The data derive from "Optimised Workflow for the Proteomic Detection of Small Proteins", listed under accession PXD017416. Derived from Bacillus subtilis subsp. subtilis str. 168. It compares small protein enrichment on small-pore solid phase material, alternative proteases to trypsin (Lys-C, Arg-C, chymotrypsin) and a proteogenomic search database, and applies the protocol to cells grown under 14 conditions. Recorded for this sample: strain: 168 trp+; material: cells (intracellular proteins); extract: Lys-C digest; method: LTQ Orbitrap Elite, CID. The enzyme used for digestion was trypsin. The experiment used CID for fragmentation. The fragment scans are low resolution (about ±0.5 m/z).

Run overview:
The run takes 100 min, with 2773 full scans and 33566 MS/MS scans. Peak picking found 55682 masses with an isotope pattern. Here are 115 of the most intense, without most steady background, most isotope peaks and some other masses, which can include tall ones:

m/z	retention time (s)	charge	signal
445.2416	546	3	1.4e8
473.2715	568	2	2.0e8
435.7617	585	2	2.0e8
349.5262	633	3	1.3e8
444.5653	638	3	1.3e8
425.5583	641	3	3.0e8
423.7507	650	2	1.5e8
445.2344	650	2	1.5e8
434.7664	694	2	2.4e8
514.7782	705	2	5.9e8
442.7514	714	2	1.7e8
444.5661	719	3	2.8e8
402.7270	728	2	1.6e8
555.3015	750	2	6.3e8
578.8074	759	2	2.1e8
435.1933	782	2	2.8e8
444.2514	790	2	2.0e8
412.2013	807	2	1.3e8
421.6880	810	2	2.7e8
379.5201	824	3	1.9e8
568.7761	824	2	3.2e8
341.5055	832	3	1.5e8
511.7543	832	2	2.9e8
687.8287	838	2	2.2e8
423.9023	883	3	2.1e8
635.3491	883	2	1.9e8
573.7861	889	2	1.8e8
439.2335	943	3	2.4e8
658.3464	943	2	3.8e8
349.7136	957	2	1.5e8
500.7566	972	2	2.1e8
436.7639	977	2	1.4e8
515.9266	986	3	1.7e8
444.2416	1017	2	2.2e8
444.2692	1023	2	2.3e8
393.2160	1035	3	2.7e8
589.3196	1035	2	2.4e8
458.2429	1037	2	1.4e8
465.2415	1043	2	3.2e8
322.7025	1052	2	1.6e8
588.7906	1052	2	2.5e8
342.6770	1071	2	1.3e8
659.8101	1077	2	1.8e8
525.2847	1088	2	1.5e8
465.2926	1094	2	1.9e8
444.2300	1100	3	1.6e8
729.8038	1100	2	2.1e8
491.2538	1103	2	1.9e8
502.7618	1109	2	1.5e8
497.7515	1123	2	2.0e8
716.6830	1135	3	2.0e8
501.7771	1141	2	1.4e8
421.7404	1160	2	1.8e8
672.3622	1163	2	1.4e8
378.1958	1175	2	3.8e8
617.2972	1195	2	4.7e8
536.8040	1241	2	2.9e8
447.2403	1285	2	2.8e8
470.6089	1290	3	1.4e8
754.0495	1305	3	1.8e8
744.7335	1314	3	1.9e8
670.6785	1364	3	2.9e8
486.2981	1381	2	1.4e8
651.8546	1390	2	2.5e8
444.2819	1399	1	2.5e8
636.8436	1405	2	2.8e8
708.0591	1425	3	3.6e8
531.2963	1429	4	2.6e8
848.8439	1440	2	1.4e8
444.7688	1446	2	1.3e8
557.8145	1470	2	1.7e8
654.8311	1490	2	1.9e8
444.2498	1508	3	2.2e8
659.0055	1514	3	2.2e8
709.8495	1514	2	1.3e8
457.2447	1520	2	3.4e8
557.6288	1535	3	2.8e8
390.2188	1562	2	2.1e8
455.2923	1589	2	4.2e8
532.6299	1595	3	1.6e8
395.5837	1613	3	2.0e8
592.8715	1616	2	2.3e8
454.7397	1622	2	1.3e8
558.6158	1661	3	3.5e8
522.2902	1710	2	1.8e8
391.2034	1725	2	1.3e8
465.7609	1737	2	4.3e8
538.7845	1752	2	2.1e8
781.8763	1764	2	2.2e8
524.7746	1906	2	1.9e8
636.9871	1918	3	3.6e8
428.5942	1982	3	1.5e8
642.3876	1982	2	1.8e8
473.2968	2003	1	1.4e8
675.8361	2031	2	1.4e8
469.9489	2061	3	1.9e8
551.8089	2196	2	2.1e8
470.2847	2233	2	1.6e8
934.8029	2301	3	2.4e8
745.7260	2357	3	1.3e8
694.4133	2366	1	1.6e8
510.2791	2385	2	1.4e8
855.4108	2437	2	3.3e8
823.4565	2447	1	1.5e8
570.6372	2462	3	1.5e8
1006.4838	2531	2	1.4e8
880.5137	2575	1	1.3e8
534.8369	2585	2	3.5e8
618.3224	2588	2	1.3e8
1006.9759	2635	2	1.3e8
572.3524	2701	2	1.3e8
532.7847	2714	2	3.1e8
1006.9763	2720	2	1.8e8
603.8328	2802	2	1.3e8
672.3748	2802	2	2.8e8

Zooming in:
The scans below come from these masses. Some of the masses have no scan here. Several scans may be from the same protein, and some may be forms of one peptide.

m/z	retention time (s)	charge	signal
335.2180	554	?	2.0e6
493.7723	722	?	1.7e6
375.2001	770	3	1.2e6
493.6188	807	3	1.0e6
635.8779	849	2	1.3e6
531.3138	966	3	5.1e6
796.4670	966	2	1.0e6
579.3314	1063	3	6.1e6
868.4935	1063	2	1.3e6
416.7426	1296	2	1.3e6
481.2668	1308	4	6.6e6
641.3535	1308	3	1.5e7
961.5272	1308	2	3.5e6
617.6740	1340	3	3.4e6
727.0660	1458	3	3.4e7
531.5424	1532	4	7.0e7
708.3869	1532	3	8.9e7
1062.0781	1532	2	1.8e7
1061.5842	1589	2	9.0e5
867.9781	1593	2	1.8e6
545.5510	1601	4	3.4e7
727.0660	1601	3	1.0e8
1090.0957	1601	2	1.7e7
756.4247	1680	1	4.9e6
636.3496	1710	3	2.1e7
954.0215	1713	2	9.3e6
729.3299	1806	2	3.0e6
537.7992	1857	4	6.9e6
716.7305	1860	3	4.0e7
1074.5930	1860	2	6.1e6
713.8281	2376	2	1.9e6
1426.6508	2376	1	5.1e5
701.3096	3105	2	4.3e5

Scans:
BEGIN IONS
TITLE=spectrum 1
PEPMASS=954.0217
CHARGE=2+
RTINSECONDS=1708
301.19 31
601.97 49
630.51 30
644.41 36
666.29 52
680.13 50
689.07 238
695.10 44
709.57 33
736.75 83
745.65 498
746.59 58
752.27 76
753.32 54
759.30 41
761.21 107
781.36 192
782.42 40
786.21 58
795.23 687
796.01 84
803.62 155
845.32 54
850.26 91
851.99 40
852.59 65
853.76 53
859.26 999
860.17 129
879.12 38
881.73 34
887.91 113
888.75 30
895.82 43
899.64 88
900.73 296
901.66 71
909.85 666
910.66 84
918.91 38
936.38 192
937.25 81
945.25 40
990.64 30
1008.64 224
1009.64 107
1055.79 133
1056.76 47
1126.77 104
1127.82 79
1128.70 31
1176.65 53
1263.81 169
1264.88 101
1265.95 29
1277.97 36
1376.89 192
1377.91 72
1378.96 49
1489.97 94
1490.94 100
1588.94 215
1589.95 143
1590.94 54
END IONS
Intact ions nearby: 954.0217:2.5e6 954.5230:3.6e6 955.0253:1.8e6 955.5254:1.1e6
Proposed sequence: VTADSGIHARPATVLVQTA
Assignment confidence: confident, 99%
Could also be: n/a
From: Phosphocarrier protein HPr (ptsH, P08877)
Annotated peaks:
y_6+: 630.51
y_9+: 899.64
y_10+: 1055.79
y_11+: 1126.77
y_12+: 1263.81
y_13+: 1376.89
y_15++: 761.21
b_7+: 644.41
b_8+: 781.36
b_9+: 852.59
b_10+: 1008.64
b_12+: 1176.65
b_15+: 1489.97
b_15++: 745.65
b_16+: 1588.94
b_16++: 795.23
b_17++: 859.26
b_18++: 909.85
y_3-H2O+: 301.19
y_9-H2O+: 881.73
b_10-H2O+: 990.64
b_17-H2O++: 850.26
b_18-H2O++: 900.73
y_13++ or b_14++: 689.07
p-H2O++: 945.25
b_8+ isotope: 782.42
b_10+ isotope: 1009.64
y_10+ isotope: 1056.76
y_11+ isotope: 1127.82
y_12+ isotope: 1264.88
y_13+ isotope: 1377.91
b_15+ isotope: 1490.94
b_16+ isotope: 1589.95

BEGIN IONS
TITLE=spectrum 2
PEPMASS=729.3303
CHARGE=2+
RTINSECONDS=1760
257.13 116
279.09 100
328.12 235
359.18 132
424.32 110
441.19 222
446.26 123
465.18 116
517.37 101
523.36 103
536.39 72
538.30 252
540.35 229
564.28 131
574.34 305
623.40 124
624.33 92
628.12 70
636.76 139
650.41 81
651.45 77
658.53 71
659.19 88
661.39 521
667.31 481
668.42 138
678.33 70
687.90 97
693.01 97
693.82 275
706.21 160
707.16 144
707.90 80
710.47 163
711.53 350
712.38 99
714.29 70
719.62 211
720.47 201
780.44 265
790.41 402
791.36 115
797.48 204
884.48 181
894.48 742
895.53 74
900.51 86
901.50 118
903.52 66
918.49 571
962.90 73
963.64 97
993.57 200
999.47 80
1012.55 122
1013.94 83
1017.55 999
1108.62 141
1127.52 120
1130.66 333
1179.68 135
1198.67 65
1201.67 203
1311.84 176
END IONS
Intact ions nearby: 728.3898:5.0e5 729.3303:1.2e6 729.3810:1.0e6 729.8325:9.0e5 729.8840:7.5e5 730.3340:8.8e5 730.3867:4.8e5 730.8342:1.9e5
Proposed sequence: YDADVNLE[+57.0215]YNGK
Assignment confidence: unlikely, 15%
Could also be: YDADVNLEYNGK[+57.0215] (unlikely, 10%)
The doubt is over which residue is modified.
From: Phosphocarrier protein HPr (ptsH, P08877), if the peptide is right
Annotated peaks under the best match:
y_5+: 667.31
y_6+: 780.44
y_7+: 894.48
y_8+: 993.57
y_9+: 1108.62
y_10+: 1179.68
b_2+: 279.09
b_4+: 465.18
b_5+: 564.28
b_6+: 678.33
a_5+: 536.39
y_5-NH3+ or a_6+: 650.41
y_5+ isotope: 668.42
y_7+ isotope: 895.53

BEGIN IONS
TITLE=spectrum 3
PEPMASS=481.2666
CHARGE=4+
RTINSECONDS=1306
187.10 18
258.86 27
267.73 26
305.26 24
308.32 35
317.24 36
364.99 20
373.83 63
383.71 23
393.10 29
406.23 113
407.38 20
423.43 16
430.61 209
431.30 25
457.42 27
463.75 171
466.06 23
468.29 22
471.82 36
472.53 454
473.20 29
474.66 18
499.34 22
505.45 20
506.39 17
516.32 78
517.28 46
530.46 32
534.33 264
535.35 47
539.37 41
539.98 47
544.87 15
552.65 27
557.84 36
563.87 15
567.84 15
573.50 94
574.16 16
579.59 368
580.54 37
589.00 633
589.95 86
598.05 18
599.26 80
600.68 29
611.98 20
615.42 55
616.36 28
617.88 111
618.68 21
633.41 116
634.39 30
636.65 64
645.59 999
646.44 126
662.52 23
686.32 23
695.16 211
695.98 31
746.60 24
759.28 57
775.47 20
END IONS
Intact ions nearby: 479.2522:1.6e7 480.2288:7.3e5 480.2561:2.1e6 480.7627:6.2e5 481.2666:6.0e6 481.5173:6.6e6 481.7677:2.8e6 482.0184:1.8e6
Proposed sequence: ADSGIHARPATVLVQTASK
Assignment confidence: confident, 99%
Could also be: n/a
From: Phosphocarrier protein HPr (ptsH, P08877)
Annotated peaks:
y_3+: 305.26
y_4+: 406.23
y_5+: 534.33
y_6+: 633.41
y_7+: 746.60
y_17+++: 579.59
y_18+++: 617.88
b_11++: 539.37
b_12++: 589.00
b_13++: 645.59
b_13+++: 430.61
b_14++: 695.16
b_14+++: 463.75
y_5-H2O+: 516.32
y_6-H2O+: 615.42
y_4+ isotope: 407.38
y_5+ isotope: 535.35

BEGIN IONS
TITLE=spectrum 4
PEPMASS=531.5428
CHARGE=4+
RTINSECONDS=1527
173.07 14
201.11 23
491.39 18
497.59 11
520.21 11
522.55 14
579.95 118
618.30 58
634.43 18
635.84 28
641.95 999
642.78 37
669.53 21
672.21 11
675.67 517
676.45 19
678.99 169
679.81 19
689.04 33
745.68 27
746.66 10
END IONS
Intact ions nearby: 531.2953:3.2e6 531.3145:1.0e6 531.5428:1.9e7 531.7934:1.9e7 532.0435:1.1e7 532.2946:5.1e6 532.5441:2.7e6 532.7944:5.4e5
Proposed sequence: VTADSGIHARPATVLVQ[+0.9840]TASK
Assignment confidence: possible, 45%
Could also be: VTADSGIHARPATVLVQTASK at M+1 (unlikely, 25%); VTADSGIHAR[+0.9840]PATVLVQTASK (unlikely, 5%)
From: Phosphocarrier protein HPr (ptsH, P08877), if the peptide is right
Annotated peaks under the best match:
y_18+++: 618.30
y_19+++: 641.95
y_20+++: 675.67
b_2+: 201.11
b_14++: 689.04
b_15++: 745.68
b_12-H2O++ or y_17+++: 579.95

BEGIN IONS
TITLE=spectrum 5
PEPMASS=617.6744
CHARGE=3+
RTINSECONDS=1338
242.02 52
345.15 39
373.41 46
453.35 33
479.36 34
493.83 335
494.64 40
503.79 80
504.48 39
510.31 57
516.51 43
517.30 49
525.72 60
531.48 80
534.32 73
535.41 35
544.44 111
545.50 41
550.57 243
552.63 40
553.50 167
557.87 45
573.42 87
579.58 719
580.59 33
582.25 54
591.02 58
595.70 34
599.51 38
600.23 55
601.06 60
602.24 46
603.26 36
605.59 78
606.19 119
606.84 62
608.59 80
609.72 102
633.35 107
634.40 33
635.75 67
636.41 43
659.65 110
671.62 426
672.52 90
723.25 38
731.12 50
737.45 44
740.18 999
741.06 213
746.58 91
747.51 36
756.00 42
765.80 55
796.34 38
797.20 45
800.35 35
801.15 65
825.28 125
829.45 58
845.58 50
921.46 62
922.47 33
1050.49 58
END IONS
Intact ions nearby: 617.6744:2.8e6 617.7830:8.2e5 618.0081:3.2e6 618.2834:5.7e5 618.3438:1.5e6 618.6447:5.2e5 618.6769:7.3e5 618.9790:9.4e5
Relative to scan 3, the neutral mass is about 71.04 Da lighter. The peaks in common include that scan's y_5+, y_6+, y_7+ and y_17+++. Shifted by that mass, divided by the ion's charge: scan 3's b_11++ to 503.79 (b_10++ here), b_12++ to 553.50 (b_11++ here), b_13++ to 609.72 (b_12++ here), b_14++ to 659.65 (b_13++ here).
Proposed sequence: DSGIHARPATVLVQTASK
Assignment confidence: confident, 99%
Could also be: n/a
From: Phosphocarrier protein HPr (ptsH, P08877)
Annotated peaks:
y_5+: 534.32
y_6+: 633.35
y_7+: 746.58
y_8+: 845.58
y_11++: 557.87
y_13++: 671.62
y_14++: 740.18
y_14+++: 493.83
y_16++: 825.28
y_16+++: 550.57
y_17+++: 579.58
b_5+: 510.31
b_7+: 737.45
b_9++: 453.35
b_10++: 503.79
b_11++: 553.50
b_12++: 609.72
b_13++: 659.65
y_5-NH3+: 517.30
b_11-H2O++ or y_16-H2O+++: 544.44
y_5+ isotope: 535.41
y_6+ isotope: 634.40
y_7+ isotope: 747.51

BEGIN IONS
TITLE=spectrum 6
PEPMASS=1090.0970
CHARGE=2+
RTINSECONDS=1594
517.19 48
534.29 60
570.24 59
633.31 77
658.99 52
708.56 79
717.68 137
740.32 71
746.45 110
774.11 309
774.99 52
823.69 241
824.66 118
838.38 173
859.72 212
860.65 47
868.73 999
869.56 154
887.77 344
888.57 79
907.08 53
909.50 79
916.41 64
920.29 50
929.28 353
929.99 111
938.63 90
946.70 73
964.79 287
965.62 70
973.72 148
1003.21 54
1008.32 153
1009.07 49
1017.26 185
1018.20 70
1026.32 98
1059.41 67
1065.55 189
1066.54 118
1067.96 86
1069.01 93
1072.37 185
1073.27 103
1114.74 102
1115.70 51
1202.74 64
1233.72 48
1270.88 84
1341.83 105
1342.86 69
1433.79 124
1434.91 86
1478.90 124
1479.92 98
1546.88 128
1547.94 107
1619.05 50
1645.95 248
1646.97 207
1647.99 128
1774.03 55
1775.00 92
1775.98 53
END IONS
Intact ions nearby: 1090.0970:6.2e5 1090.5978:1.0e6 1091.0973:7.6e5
Compared with scan 3, this peptide measures about 257.14 Da heavier. Recurring here: that scan's y_5+, y_6+ and y_7+. Moved by the same mass, divided by the ion's charge: scan 3's b_12++ to 717.68 (b_14++ here), b_13++ to 774.11 (b_15++ here), b_14++ to 823.69 (b_16++ here).
Proposed sequence: [+57.0215]-VTADSGIHARPATVLVQTASK
Assignment confidence: possible, 55%
Could also be: VTAD[+57.0215]SGIHARPATVLVQTASK (unlikely, 15%)
The doubt is over which residue is modified.
From: Phosphocarrier protein HPr (ptsH, P08877), if the peptide is right
Annotated peaks under the best match:
y_5+: 534.29
y_6+: 633.31
y_7+: 746.45
y_9+: 946.70
y_11+: 1114.74
y_12+: 1270.88
y_13+: 1341.83
y_14+: 1478.90
y_17++: 868.73
b_8+: 838.38
b_9+: 909.50
b_10+: 1065.55
b_12+: 1233.72
b_14+: 1433.79
b_14++: 717.68
b_15+: 1546.88
b_15++: 774.11
b_16+: 1645.95
b_16++: 823.69
b_17+: 1774.03
b_17++: 887.77
b_19++: 973.72
b_20++: 1017.26
y_5-NH3+: 517.19
y_17-H2O++: 859.72
y_20-H2O++: 1003.21
b_6-H2O+: 570.24
b_18-H2O++: 929.28
b_10+ isotope: 1066.54
y_11+ isotope: 1115.70
y_13+ isotope: 1342.86
b_14+ isotope: 1434.91
y_14+ isotope: 1479.92
b_15+ isotope: 1547.94
b_16+ isotope: 1646.97

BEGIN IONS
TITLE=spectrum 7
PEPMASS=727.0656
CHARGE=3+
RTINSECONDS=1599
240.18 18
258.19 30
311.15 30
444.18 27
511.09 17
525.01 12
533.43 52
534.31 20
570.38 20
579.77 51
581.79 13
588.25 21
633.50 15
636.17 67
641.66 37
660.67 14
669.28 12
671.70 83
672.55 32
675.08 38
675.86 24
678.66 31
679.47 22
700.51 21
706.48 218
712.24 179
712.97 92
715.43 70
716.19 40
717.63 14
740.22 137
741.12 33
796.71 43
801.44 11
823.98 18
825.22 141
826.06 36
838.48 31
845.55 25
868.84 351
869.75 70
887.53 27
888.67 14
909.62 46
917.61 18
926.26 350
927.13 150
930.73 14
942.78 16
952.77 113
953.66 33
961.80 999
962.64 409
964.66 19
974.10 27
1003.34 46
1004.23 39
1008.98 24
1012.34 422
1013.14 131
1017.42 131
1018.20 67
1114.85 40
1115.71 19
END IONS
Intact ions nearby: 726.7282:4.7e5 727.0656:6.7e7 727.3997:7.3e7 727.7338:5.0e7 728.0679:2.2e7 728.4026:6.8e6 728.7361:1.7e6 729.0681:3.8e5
Against scan 5, the neutral mass is about 328.17 Da heavier. The peaks in common include that scan's y_8+, y_13++, y_14++ and y_16++. Moved by the same mass: that scan's b_5+ to 838.48 (b_8+ here).
Proposed sequence: [+57.0215]-VTADSGIHARPATVLVQTASK
Assignment confidence: probable, 85%
Could also be: n/a
From: Phosphocarrier protein HPr (ptsH, P08877)
Annotated peaks:
y_8+: 845.55
y_12++: 636.17
y_13++: 671.70
y_14++: 740.22
y_15++: 796.71
y_16++: 825.22
y_17++: 868.84
y_18++: 926.26
y_19++: 961.80
y_20++: 1012.34
b_2+: 258.19
b_4+: 444.18
b_6+: 588.25
b_8+: 838.48
b_9+: 909.62
b_10++: 533.43
b_17++: 887.53
y_19-H2O++: 952.77
b_3-H2O+: 311.15
y_10+ or b_20++: 1017.42

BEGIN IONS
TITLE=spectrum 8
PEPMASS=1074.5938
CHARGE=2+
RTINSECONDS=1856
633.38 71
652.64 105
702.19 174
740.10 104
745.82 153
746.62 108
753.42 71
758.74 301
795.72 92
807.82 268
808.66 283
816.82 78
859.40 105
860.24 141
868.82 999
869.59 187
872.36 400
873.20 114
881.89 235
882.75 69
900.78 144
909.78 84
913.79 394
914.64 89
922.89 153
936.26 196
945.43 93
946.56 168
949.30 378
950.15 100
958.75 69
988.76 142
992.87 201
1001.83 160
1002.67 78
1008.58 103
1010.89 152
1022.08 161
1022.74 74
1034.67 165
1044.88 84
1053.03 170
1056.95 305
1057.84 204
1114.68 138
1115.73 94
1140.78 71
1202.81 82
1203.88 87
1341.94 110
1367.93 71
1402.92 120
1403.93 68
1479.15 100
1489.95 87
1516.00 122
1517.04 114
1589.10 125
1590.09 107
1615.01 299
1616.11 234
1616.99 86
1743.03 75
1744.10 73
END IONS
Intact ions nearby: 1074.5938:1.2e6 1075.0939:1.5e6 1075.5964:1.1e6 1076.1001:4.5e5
Relative to scan 7, this peptide measures about 31.00 Da lighter. The peaks in common include scan 7's y_14++ and y_17++. Shifted by that mass, divided by the ion's charge: scan 7's b_17++ to 872.36.
Proposed sequence: [+26.0157]-VTADSGIHARPATVLVQTASK
Assignment confidence: likely, 75%
Could also be: n/a
From: Phosphocarrier protein HPr (ptsH, P08877), if the peptide is right
Annotated peaks:
y_6+: 633.38
y_9+: 946.56
y_13+: 1341.94
y_14+: 1479.15
y_14++: 740.10
y_17++: 868.82
b_10+: 1034.67
b_12+: 1202.81
b_14+: 1402.92
b_14++: 702.19
b_15+: 1516.00
b_15++: 758.74
b_16+: 1615.01
b_17+: 1743.03
b_17++: 872.36
b_20++: 1001.83
b_18-H2O++: 913.79
b_19-H2O++: 949.30
b_13++ or b_7-H2O+: 652.64
y_11+ or b_11-NH3+: 1114.68
b_14+ isotope: 1403.93
b_15+ isotope: 1517.04
b_16+ isotope: 1616.11
b_17+ isotope: 1744.10

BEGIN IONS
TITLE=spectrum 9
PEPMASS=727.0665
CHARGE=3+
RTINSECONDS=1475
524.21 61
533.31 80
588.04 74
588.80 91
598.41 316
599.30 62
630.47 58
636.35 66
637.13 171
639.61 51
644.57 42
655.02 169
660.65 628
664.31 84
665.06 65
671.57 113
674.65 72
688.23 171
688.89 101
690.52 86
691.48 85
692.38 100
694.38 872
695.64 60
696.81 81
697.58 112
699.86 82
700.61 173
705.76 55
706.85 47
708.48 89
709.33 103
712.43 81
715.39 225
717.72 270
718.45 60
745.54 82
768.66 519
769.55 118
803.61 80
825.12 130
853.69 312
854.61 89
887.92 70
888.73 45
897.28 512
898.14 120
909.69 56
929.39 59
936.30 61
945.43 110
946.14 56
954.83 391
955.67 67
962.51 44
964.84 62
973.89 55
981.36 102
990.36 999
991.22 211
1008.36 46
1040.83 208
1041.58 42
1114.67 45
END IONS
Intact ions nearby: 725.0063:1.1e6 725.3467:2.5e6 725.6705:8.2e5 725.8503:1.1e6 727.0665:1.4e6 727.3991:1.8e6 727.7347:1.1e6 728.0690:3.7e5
Proposed sequence: no peptide assigned

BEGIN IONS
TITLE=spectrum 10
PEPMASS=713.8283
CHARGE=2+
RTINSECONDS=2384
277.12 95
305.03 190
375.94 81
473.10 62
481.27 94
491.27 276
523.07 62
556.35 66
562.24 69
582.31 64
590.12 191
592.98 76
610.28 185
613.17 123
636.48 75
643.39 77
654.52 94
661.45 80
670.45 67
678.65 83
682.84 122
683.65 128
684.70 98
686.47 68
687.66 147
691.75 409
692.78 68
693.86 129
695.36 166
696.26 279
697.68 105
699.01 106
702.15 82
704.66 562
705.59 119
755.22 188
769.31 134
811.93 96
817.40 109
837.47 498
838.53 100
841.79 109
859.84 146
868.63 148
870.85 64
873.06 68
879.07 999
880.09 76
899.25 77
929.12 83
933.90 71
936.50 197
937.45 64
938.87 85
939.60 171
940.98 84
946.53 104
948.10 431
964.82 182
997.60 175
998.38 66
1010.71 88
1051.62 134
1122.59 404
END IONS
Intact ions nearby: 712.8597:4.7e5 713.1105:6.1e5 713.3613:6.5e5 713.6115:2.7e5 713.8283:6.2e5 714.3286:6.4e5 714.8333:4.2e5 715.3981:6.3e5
Proposed sequence: [+26.0157]-YDADVNLEYNGK
Assignment confidence: probable, 85%
Could also be: n/a
From: Phosphocarrier protein HPr (ptsH, P08877)
Annotated peaks:
y_4+: 481.27
y_5+: 610.28
y_7+: 837.47
y_8+: 936.50
y_9+: 1051.62
y_10+: 1122.59
b_2+: 305.03
b_4+: 491.27
b_5+: 590.12
b_7+: 817.40
b_8+: 946.53
b_4-H2O+: 473.10
b_6-H2O+: 686.47
a_2+: 277.12
a_5+: 562.24
p-H2O++: 704.66
y_7+ isotope: 838.53
y_8+ isotope: 937.45

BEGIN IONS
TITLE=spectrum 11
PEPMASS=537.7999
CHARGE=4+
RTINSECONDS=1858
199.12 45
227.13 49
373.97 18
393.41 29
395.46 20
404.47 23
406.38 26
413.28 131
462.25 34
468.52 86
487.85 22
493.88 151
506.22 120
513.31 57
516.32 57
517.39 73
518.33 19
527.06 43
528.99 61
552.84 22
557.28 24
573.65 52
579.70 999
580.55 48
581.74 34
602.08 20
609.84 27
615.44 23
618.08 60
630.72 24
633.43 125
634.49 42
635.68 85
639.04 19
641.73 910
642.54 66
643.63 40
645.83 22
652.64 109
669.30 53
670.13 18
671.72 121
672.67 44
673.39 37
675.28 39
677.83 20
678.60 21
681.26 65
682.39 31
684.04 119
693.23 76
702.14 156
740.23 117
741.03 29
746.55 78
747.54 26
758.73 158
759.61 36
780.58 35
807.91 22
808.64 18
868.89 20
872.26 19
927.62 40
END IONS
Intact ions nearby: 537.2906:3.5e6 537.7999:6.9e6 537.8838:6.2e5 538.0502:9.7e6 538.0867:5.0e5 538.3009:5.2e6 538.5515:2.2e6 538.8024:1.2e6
Against scan 7, the neutral mass is about 31.00 Da lighter. Shared peaks include that scan's y_13++ and y_14++. Shifted by that mass: scan 7's b_2+ to 227.13, b_4+ to 413.28, b_6+ to 557.28.
Proposed sequence: [+26.0157]-VTADSGIHARPATVLVQTASK
Assignment confidence: probable, 85%
Could also be: n/a
From: Phosphocarrier protein HPr (ptsH, P08877)
Annotated peaks:
y_4+: 406.38
y_6+: 633.43
y_7+: 746.55
y_13++: 671.72
y_14++: 740.23
y_14+++: 493.88
y_17+++: 579.70
y_19+++: 641.73
b_2+: 227.13
b_4+: 413.28
b_6+: 557.28
b_13++: 652.64
b_14++: 702.14
b_14+++: 468.52
b_15++: 758.73
b_15+++: 506.22
y_5-H2O+: 516.32
a_2+: 199.12
y_19-H2O+++ or y_12++: 635.68
y_6+ isotope: 634.49
y_7+ isotope: 747.54

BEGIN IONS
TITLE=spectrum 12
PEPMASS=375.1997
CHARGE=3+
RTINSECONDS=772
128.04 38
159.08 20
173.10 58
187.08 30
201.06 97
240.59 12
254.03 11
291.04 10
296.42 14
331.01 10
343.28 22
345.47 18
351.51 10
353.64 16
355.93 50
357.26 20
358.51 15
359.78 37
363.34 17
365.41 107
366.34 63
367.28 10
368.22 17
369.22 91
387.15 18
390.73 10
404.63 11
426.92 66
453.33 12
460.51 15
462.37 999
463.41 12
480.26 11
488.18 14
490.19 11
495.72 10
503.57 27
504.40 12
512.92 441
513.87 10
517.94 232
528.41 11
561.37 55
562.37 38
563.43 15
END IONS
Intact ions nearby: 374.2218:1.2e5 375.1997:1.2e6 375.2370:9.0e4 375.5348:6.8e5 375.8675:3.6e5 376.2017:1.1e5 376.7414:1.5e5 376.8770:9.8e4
Proposed sequence: VTADSGIHARP
Assignment confidence: confident, 99%
Could also be: n/a
From: Phosphocarrier protein HPr (ptsH, P08877)
Annotated peaks:
y_3+: 343.28
y_9++: 462.37
y_10++: 512.92
b_2+: 201.06
a_2+: 173.10

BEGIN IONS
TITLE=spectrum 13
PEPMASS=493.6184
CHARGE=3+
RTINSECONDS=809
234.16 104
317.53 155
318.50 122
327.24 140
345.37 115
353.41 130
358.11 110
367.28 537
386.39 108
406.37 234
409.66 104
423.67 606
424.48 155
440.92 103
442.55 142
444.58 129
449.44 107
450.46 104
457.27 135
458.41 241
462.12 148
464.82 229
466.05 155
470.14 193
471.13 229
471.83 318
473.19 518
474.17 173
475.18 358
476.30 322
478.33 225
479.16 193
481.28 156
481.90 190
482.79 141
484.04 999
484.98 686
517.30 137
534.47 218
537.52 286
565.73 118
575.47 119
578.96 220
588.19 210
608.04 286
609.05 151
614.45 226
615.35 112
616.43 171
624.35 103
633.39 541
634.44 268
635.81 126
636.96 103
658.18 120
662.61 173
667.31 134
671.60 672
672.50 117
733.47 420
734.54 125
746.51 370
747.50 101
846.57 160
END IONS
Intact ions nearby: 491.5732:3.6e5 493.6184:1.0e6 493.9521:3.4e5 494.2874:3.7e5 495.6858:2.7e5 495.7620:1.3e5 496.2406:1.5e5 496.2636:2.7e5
Compared with scan 5, the neutral mass is about 372.17 Da lighter. Shared peaks include that scan's y_5+, y_6+, y_7+ and y_13++. Moved by the same mass, divided by the ion's charge: scan 5's b_11++ to 367.28 (b_7++ here).
Proposed sequence: HARPATVLVQTASK
Assignment confidence: confident, 99%
Could also be: n/a
From: Phosphocarrier protein HPr (ptsH, P08877)
Annotated peaks:
y_2+: 234.16
y_4+: 406.37
y_5+: 534.47
y_6+: 633.39
y_7+: 746.51
y_13++: 671.60
b_7+: 733.47
b_7++: 367.28
b_8+: 846.57
b_10++: 537.52
b_11++: 588.19
y_5-NH3+: 517.30
y_8++ or b_8++: 423.67
b_6-H2O+ or y_6-NH3+: 616.43
b_7+ isotope: 734.54
y_7+ isotope: 747.50

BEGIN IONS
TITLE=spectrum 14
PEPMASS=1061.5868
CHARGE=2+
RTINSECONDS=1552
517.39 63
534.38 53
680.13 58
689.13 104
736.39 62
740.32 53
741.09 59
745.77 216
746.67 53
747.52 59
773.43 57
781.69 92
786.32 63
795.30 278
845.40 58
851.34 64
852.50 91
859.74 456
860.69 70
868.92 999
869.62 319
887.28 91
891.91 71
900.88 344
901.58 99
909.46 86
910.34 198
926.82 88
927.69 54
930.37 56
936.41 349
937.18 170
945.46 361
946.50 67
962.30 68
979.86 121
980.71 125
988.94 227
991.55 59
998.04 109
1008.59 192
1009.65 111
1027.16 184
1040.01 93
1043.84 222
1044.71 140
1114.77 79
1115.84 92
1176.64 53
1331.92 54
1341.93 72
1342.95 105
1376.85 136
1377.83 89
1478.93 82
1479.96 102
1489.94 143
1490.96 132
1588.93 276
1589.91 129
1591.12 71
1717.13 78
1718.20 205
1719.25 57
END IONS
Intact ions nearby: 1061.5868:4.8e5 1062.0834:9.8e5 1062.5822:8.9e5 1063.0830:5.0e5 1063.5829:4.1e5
Relative to scan 7, the neutral mass is about 57.02 Da lighter. Recurring here: scan 7's y_8+, y_14++ and y_17++. Moved by the same mass: that scan's b_8+ to 781.69, b_9+ to 852.50.
Proposed sequence: VTADSGIHARPATVLVQTASK
Assignment confidence: confident, 99%
Could also be: n/a
From: Phosphocarrier protein HPr (ptsH, P08877)
Annotated peaks:
y_5+: 534.38
y_8+: 845.40
y_11+: 1114.77
y_13+: 1341.93
y_14+: 1478.93
y_14++: 740.32
y_17++: 868.92
b_8+: 781.69
b_9+: 852.50
b_10+: 1008.59
b_12+: 1176.64
b_14+: 1376.85
b_14++: 689.13
b_15+: 1489.94
b_15++: 745.77
b_16+: 1588.93
b_16++: 795.30
b_17+: 1717.13
b_19++: 945.46
y_5-NH3+: 517.39
b_10-NH3+: 991.55
b_10+ isotope: 1009.65
b_14+ isotope: 1377.83
b_15+ isotope: 1490.96
b_16+ isotope: 1589.91

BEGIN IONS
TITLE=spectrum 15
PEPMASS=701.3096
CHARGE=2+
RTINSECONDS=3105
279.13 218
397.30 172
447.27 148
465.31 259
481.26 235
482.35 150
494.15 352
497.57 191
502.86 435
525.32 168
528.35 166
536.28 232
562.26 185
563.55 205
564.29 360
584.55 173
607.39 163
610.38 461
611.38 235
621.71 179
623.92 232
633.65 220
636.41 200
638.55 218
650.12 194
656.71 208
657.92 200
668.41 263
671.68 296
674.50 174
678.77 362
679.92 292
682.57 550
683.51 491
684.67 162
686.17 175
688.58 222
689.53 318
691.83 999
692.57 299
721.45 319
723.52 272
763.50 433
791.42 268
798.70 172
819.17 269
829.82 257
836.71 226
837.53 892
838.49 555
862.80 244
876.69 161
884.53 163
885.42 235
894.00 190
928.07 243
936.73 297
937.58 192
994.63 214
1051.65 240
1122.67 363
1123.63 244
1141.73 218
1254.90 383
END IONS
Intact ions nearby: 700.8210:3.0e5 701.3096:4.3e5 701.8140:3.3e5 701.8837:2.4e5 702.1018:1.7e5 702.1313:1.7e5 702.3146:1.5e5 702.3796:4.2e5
Proposed sequence: YDADVN[+0.9840]LEYNGK
Assignment confidence: possible, 55%
Could also be: YDADVNLEYN[+0.9840]GK (unlikely, 30%); YDADVNLEYNGK at M+1 (unlikely, 10%)
From: Phosphocarrier protein HPr (ptsH, P08877)
Annotated peaks under the best match:
y_4+: 481.26
y_5+: 610.38
y_6+: 723.52
y_7+: 838.49
y_8+: 937.58
y_10+: 1123.63
b_2+: 279.13
b_4+: 465.31
b_5+: 564.29
b_4-H2O+: 447.27
a_5+: 536.28
p-H2O++: 691.83
y_5+ isotope: 611.38

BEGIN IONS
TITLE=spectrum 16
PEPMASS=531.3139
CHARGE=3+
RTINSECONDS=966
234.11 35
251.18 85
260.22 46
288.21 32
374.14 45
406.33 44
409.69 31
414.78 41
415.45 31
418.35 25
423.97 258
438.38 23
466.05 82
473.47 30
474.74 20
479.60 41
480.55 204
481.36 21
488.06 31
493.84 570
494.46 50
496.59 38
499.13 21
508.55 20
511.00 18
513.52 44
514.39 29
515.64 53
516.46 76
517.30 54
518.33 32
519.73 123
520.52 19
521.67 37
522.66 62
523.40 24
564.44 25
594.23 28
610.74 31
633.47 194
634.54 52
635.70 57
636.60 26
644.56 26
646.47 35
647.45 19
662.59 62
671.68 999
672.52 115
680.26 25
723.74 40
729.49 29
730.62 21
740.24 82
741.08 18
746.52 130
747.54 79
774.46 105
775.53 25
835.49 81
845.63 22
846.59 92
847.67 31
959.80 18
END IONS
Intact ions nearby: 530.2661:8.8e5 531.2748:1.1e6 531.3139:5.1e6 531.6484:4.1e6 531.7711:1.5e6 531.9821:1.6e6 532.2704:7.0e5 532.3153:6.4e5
Relative to scan 13, the neutral mass is about 113.09 Da heavier. The peaks in common include scan 13's y_4+, y_6+, y_7+ and y_13++. Moved by the same mass, divided by the ion's charge: that scan's b_7+ to 846.59 (b_8+ here), b_11++ to 644.56 (b_12++ here).
Proposed sequence: IHARPATVLVQTASK
Assignment confidence: confident, 99%
Could also be: n/a
From: Phosphocarrier protein HPr (ptsH, P08877)
Annotated peaks:
y_4+: 406.33
y_6+: 633.47
y_7+: 746.52
y_8+: 845.63
y_13++: 671.68
y_14++: 740.24
y_14+++: 493.84
b_2+: 251.18
b_6+: 646.47
b_8+: 846.59
b_9++: 480.55
b_12++: 644.56
y_6+ isotope: 634.54
b_6+ isotope: 647.45
b_8+ isotope: 847.67

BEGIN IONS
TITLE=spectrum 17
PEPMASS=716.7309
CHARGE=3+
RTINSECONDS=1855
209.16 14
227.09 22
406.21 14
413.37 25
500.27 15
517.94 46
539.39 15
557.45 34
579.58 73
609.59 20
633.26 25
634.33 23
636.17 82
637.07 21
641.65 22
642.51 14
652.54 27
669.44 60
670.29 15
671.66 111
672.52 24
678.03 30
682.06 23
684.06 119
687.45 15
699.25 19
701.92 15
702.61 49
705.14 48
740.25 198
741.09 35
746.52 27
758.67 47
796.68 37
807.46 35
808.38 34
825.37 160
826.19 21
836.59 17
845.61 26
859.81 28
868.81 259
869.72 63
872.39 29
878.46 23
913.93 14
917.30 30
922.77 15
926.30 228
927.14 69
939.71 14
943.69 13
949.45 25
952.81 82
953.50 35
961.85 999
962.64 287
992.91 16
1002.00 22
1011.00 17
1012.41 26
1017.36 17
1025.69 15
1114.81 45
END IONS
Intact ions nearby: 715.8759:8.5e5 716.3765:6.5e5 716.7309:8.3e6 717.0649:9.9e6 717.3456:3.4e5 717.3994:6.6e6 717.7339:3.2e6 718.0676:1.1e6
Same neutral mass as scan 11, in a different charge state and at about the same time. Shared peaks include scan 11's b_4+, b_15++, y_7+, y_13++ and y_14++.
Proposed sequence: [+26.0157]-VTADSGIHARPATVLVQTASK
Assignment confidence: probable, 85%
Could also be: n/a
From: Phosphocarrier protein HPr (ptsH, P08877)
Annotated peaks:
y_7+: 746.52
y_8+: 845.61
y_11+: 1114.81
y_12++: 636.17
y_13++: 671.66
y_14++: 740.25
y_15++: 796.68
y_16++: 825.37
y_17++: 868.81
y_18++: 926.30
y_19++: 961.85
y_20++: 1012.41
b_4+: 413.37
b_8+: 807.46
b_9+: 878.46
b_10++: 517.94
b_15++: 758.67
b_17++: 872.39
y_19-H2O++: 952.81

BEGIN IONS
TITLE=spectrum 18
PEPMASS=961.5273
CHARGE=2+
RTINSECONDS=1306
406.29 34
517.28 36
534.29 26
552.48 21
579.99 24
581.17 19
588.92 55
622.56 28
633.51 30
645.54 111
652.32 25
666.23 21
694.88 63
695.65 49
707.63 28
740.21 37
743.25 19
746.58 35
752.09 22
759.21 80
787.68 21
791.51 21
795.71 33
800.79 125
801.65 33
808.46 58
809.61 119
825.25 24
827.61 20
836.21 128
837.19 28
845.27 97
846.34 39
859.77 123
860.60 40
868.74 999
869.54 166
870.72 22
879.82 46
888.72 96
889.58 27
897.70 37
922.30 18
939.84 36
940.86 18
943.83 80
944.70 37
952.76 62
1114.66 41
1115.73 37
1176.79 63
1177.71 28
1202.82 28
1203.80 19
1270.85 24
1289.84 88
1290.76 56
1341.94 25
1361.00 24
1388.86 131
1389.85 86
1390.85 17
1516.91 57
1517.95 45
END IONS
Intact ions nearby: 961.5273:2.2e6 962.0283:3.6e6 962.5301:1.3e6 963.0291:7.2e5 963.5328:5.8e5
The same neutral mass as scan 3, in a different charge state and at about the same time. Recurring here: that scan's b_13++, y_4+, y_5+, y_6+ and y_7+.
Proposed sequence: ADSGIHARPATVLVQTASK
Assignment confidence: confident, 99%
Could also be: n/a
From: Phosphocarrier protein HPr (ptsH, P08877)
Annotated peaks:
y_4+: 406.29
y_5+: 534.29
y_6+: 633.51
y_7+: 746.58
y_11+: 1114.66
y_12+: 1270.85
y_13+: 1341.94
y_14++: 740.21
y_16++: 825.25
y_17++: 868.74
b_7+: 652.32
b_8+: 808.46
b_12+: 1176.79
b_13+: 1289.84
b_13++: 645.54
b_14+: 1388.86
b_15+: 1516.91
b_16++: 809.61
b_18++: 888.72
y_5-NH3+: 517.28
y_8-H2O+: 827.61
y_17-H2O++: 859.77
b_8-NH3+: 791.51
b_17-H2O++: 836.21
b_17++ or y_8+: 845.27
p-H2O++: 952.76
b_12+ isotope: 1177.71
b_13+ isotope: 1290.76
b_14+ isotope: 1389.85
b_15+ isotope: 1517.95

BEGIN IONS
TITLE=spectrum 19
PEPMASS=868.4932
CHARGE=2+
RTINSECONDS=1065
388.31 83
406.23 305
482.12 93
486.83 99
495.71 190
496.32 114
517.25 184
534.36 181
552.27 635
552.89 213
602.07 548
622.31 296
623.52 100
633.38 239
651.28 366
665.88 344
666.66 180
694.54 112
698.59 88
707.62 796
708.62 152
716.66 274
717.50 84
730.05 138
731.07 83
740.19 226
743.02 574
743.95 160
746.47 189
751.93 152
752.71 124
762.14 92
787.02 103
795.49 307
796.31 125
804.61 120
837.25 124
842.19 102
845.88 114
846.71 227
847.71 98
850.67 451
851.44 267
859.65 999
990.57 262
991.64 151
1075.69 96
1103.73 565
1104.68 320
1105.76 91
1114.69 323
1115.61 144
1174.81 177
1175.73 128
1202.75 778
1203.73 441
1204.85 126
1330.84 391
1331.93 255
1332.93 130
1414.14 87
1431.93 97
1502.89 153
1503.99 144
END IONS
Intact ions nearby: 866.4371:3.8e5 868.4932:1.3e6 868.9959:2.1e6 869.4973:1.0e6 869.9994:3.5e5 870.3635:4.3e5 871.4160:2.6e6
Against scan 5, the neutral mass is about 115.03 Da lighter. The peaks in common include scan 5's y_5+, y_6+, y_7+ and y_14++. Shifted by that mass, divided by the ion's charge: scan 5's b_7+ to 622.31 (b_6+ here), b_12++ to 552.27 (b_11++ here), b_13++ to 602.07 (b_12++ here).
Proposed sequence: SGIHARPATVLVQTASK
Assignment confidence: confident, 99%
Could also be: n/a
From: Phosphocarrier protein HPr (ptsH, P08877)
Annotated peaks:
y_4+: 406.23
y_5+: 534.36
y_6+: 633.38
y_7+: 746.47
y_11+: 1114.69
y_14++: 740.19
b_6+: 622.31
b_10+: 990.57
b_11+: 1103.73
b_11++: 552.27
b_12+: 1202.75
b_12++: 602.07
b_13+: 1330.84
b_13++: 665.88
b_14+: 1431.93
b_15+: 1502.89
b_15++: 751.93
b_16++: 795.49
y_5-NH3+: 517.25
a_11+: 1075.69
p-H2O++: 859.65
b_10+ isotope: 991.64
b_11+ isotope: 1104.68
y_11+ isotope: 1115.61
b_12+ isotope: 1203.73
b_13+ isotope: 1331.93
b_15+ isotope: 1503.99

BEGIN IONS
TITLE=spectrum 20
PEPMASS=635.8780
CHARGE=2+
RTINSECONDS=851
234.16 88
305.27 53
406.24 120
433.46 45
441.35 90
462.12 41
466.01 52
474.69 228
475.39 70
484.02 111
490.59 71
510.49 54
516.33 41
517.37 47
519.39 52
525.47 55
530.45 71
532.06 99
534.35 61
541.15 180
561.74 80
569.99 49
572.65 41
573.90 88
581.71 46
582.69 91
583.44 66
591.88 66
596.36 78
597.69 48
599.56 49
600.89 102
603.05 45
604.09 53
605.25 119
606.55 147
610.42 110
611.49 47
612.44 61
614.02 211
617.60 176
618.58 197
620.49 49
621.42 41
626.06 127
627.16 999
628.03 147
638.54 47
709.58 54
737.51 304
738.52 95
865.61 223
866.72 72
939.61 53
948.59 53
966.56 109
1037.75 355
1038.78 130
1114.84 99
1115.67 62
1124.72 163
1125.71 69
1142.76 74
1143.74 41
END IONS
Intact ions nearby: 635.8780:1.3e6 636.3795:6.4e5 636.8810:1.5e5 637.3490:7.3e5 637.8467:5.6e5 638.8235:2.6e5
Relative to scan 13, the neutral mass is about 208.09 Da lighter. The peaks in common include that scan's y_2+, y_4+ and y_5+. Moved by the same mass, divided by the ion's charge: that scan's b_7+ to 525.47 (b_5+ here), b_8+ to 638.54 (b_6+ here), b_11++ to 484.02 (b_9++ here).
Proposed sequence: RPATVLVQTASK
Assignment confidence: confident, 99%
Could also be: n/a
From: Phosphocarrier protein HPr (ptsH, P08877)
Annotated peaks:
y_2+: 234.16
y_3+: 305.27
y_4+: 406.24
y_5+: 534.35
y_11+: 1114.84
b_5+: 525.47
b_6+: 638.54
b_7+: 737.51
b_8+: 865.61
b_9+: 966.56
b_9++: 484.02
b_10+: 1037.75
b_11+: 1124.72
y_5-H2O+: 516.33
y_5-NH3+: 517.37
b_6-H2O+: 620.49
b_9-H2O+: 948.59
a_6+: 610.42
a_7+: 709.58
p-H2O++: 627.16
b_7+ isotope: 738.52
b_8+ isotope: 866.72
b_10+ isotope: 1038.78
y_11+ isotope: 1115.67
b_11+ isotope: 1125.71

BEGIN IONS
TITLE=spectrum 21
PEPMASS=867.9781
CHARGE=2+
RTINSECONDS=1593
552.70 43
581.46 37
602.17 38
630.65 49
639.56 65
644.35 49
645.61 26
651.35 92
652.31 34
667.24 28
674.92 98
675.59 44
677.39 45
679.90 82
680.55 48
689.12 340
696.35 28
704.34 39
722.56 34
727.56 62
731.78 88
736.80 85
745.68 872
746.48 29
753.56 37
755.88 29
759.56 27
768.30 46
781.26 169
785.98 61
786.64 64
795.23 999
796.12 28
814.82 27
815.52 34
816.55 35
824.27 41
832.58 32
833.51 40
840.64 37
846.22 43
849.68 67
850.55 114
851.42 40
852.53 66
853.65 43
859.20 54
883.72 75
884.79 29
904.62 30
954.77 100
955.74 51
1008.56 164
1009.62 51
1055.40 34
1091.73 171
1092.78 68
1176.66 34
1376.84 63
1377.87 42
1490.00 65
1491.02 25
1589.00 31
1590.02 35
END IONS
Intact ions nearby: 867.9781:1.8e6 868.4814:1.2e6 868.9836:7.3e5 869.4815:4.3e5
Against scan 1, the neutral mass is about 172.09 Da lighter. Recurring here: that scan's b_8+, b_9+, b_10+, b_12+, b_15+, b_15++, b_16+ and b_16++. Moved by the same mass, divided by the ion's charge: that scan's y_9+ to 727.56 (y_7+ here), y_10+ to 883.72 (y_8+ here), y_11+ to 954.77 (y_9+ here), y_12+ to 1091.73 (y_10+ here), y_15++ to 674.92 (y_13++ here).
Proposed sequence: VTADSGIHARPATVLVQ
Assignment confidence: confident, 99%
Could also be: n/a
From: Phosphocarrier protein HPr (ptsH, P08877)
Annotated peaks:
y_7+: 727.56
y_8+: 883.72
y_9+: 954.77
y_10+: 1091.73
y_13++: 674.92
b_7+: 644.35
b_8+: 781.26
b_9+: 852.53
b_10+: 1008.56
b_12+: 1176.66
b_14+: 1376.84
b_14++: 689.12
b_15+: 1490.00
b_15++: 745.68
b_16+: 1589.00
b_16++: 795.23
b_9+ isotope: 853.65
y_8+ isotope: 884.79
y_9+ isotope: 955.74
b_10+ isotope: 1009.62
y_10+ isotope: 1092.78
b_14+ isotope: 1377.87
b_15+ isotope: 1491.02
b_16+ isotope: 1590.02

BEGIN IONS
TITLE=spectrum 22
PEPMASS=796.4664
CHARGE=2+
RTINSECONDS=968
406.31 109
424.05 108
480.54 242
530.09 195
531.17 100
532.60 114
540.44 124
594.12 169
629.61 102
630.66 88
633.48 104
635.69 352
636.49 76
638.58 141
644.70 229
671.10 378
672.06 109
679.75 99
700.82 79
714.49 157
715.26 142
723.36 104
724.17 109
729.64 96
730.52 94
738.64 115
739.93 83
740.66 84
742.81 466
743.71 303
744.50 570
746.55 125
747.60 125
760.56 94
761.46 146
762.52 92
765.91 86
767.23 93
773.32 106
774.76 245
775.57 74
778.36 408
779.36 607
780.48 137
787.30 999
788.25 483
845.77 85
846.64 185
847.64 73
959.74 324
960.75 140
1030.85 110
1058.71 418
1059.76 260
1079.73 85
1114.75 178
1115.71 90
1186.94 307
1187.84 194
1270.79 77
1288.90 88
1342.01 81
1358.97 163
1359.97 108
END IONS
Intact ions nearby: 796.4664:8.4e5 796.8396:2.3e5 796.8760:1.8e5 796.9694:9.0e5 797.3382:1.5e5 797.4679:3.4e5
Same neutral mass as scan 16, at another charge and at about the same time. The peaks in common include that scan's b_8+, b_9++, b_12++, y_4+, y_6+, y_7+ and y_8+.
Proposed sequence: IHARPATVLVQTASK
Assignment confidence: confident, 99%
Could also be: n/a
From: Phosphocarrier protein HPr (ptsH, P08877)
Annotated peaks:
y_4+: 406.31
y_6+: 633.48
y_7+: 746.55
y_8+: 845.77
y_11+: 1114.75
y_13+: 1342.01
b_8+: 846.64
b_9+: 959.74
b_9++: 480.54
b_10+: 1058.71
b_10++: 530.09
b_11+: 1186.94
b_11++: 594.12
b_12++: 644.70
b_13+: 1358.97
b_7-H2O+ or y_7-NH3+: 729.64
p-H2O++: 787.30
b_8+ isotope: 847.64
b_9+ isotope: 960.75
b_10+ isotope: 1059.76
y_11+ isotope: 1115.71
b_11+ isotope: 1187.84
b_13+ isotope: 1359.97

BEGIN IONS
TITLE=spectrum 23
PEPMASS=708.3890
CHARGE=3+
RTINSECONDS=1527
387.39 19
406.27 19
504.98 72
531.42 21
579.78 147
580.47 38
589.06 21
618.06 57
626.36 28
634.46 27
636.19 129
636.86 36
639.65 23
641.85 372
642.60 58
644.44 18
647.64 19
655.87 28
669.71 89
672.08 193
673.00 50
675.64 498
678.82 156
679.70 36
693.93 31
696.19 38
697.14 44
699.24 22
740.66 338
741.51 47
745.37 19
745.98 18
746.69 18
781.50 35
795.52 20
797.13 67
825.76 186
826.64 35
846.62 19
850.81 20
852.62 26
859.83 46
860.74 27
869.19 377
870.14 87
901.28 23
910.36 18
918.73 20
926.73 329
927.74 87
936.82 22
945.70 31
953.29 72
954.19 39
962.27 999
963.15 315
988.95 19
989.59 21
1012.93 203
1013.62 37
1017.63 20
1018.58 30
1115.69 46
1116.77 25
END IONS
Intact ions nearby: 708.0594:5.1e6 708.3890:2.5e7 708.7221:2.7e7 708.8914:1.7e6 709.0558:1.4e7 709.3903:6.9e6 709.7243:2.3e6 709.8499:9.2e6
Against scan 14, the neutral mass is about 0.99 Da heavier. Recurring here: that scan's b_8+, b_19++, y_14++ and y_17++.
Proposed sequence: VTADSGIHARPATVLVQ[+0.9840]TASK
Assignment confidence: probable, 85%
Could also be: n/a
From: Phosphocarrier protein HPr (ptsH, P08877)
Annotated peaks:
y_6+: 634.46
y_10+: 1018.58
y_11+: 1115.69
y_13++: 672.08
y_14++: 740.66
y_15++: 797.13
y_16++: 825.76
y_17++: 869.19
y_18++: 926.73
y_19++: 962.27
y_19+++: 641.85
y_20++: 1012.93
y_20+++: 675.64
b_6+: 531.42
b_8+: 781.50
b_10++: 504.98
b_12++: 589.06
b_19++: 945.70
b_7-H2O+: 626.36
b_12-H2O++ or y_17+++: 579.78
y_12++ or y_19-NH3+++: 636.19
y_20-H2O+++ or y_20-NH3+++: 669.71
y_11+ isotope: 1116.77

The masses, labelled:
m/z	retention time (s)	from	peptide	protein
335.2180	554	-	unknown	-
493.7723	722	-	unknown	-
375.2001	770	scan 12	VTADSGIHARP	ptsH
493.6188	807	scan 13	HARPATVLVQTASK	ptsH
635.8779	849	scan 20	RPATVLVQTASK	ptsH
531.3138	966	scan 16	IHARPATVLVQTASK	ptsH
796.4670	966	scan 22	IHARPATVLVQTASK	ptsH
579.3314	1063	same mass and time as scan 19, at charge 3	SGIHARPATVLVQTASK	ptsH
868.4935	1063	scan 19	SGIHARPATVLVQTASK	ptsH
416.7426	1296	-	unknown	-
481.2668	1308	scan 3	ADSGIHARPATVLVQTASK	ptsH
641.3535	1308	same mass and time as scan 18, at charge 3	ADSGIHARPATVLVQTASK	ptsH
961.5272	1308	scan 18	ADSGIHARPATVLVQTASK	ptsH
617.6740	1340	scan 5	DSGIHARPATVLVQTASK	ptsH
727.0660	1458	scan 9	unknown	-
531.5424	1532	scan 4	VTADSGIHARPATVLVQ[+0.9840]TASK (only a guess)	ptsH, if the peptide is right
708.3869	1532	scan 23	VTADSGIHARPATVLVQ[+0.9840]TASK	ptsH
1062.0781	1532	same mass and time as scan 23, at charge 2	VTADSGIHARPATVLVQ[+0.9840]TASK	ptsH
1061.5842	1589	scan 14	VTADSGIHARPATVLVQTASK	ptsH
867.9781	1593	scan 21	VTADSGIHARPATVLVQ	ptsH
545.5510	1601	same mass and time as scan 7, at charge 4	[+57.0215]-VTADSGIHARPATVLVQTASK	ptsH
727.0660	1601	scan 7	[+57.0215]-VTADSGIHARPATVLVQTASK	ptsH
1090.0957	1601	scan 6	[+57.0215]-VTADSGIHARPATVLVQTASK (uncertain)	ptsH, if the peptide is right
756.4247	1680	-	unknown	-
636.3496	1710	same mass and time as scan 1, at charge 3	VTADSGIHARPATVLVQTA	ptsH
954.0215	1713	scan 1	VTADSGIHARPATVLVQTA	ptsH
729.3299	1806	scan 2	YDADVNLE[+57.0215]YNGK (only a guess)	ptsH, if the peptide is right
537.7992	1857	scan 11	[+26.0157]-VTADSGIHARPATVLVQTASK	ptsH
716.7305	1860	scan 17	[+26.0157]-VTADSGIHARPATVLVQTASK	ptsH
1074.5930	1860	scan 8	[+26.0157]-VTADSGIHARPATVLVQTASK (uncertain)	ptsH, if the peptide is right
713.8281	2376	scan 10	[+26.0157]-YDADVNLEYNGK	ptsH
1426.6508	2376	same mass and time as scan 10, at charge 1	[+26.0157]-YDADVNLEYNGK	ptsH
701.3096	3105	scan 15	YDADVN[+0.9840]LEYNGK (modification uncertain)	ptsH

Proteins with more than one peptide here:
- Scans 1, 3, 5, 7, 10, 11, 12, 13, 14, 15, 16, 17, 18, 19, 20, 21, 22 and 23: 11 peptides of Phosphocarrier protein HPr (ptsH, P08877). These scans cover residues 8-40 of its 88 residues. Scans 2, 4, 6 and 8 may belong here too.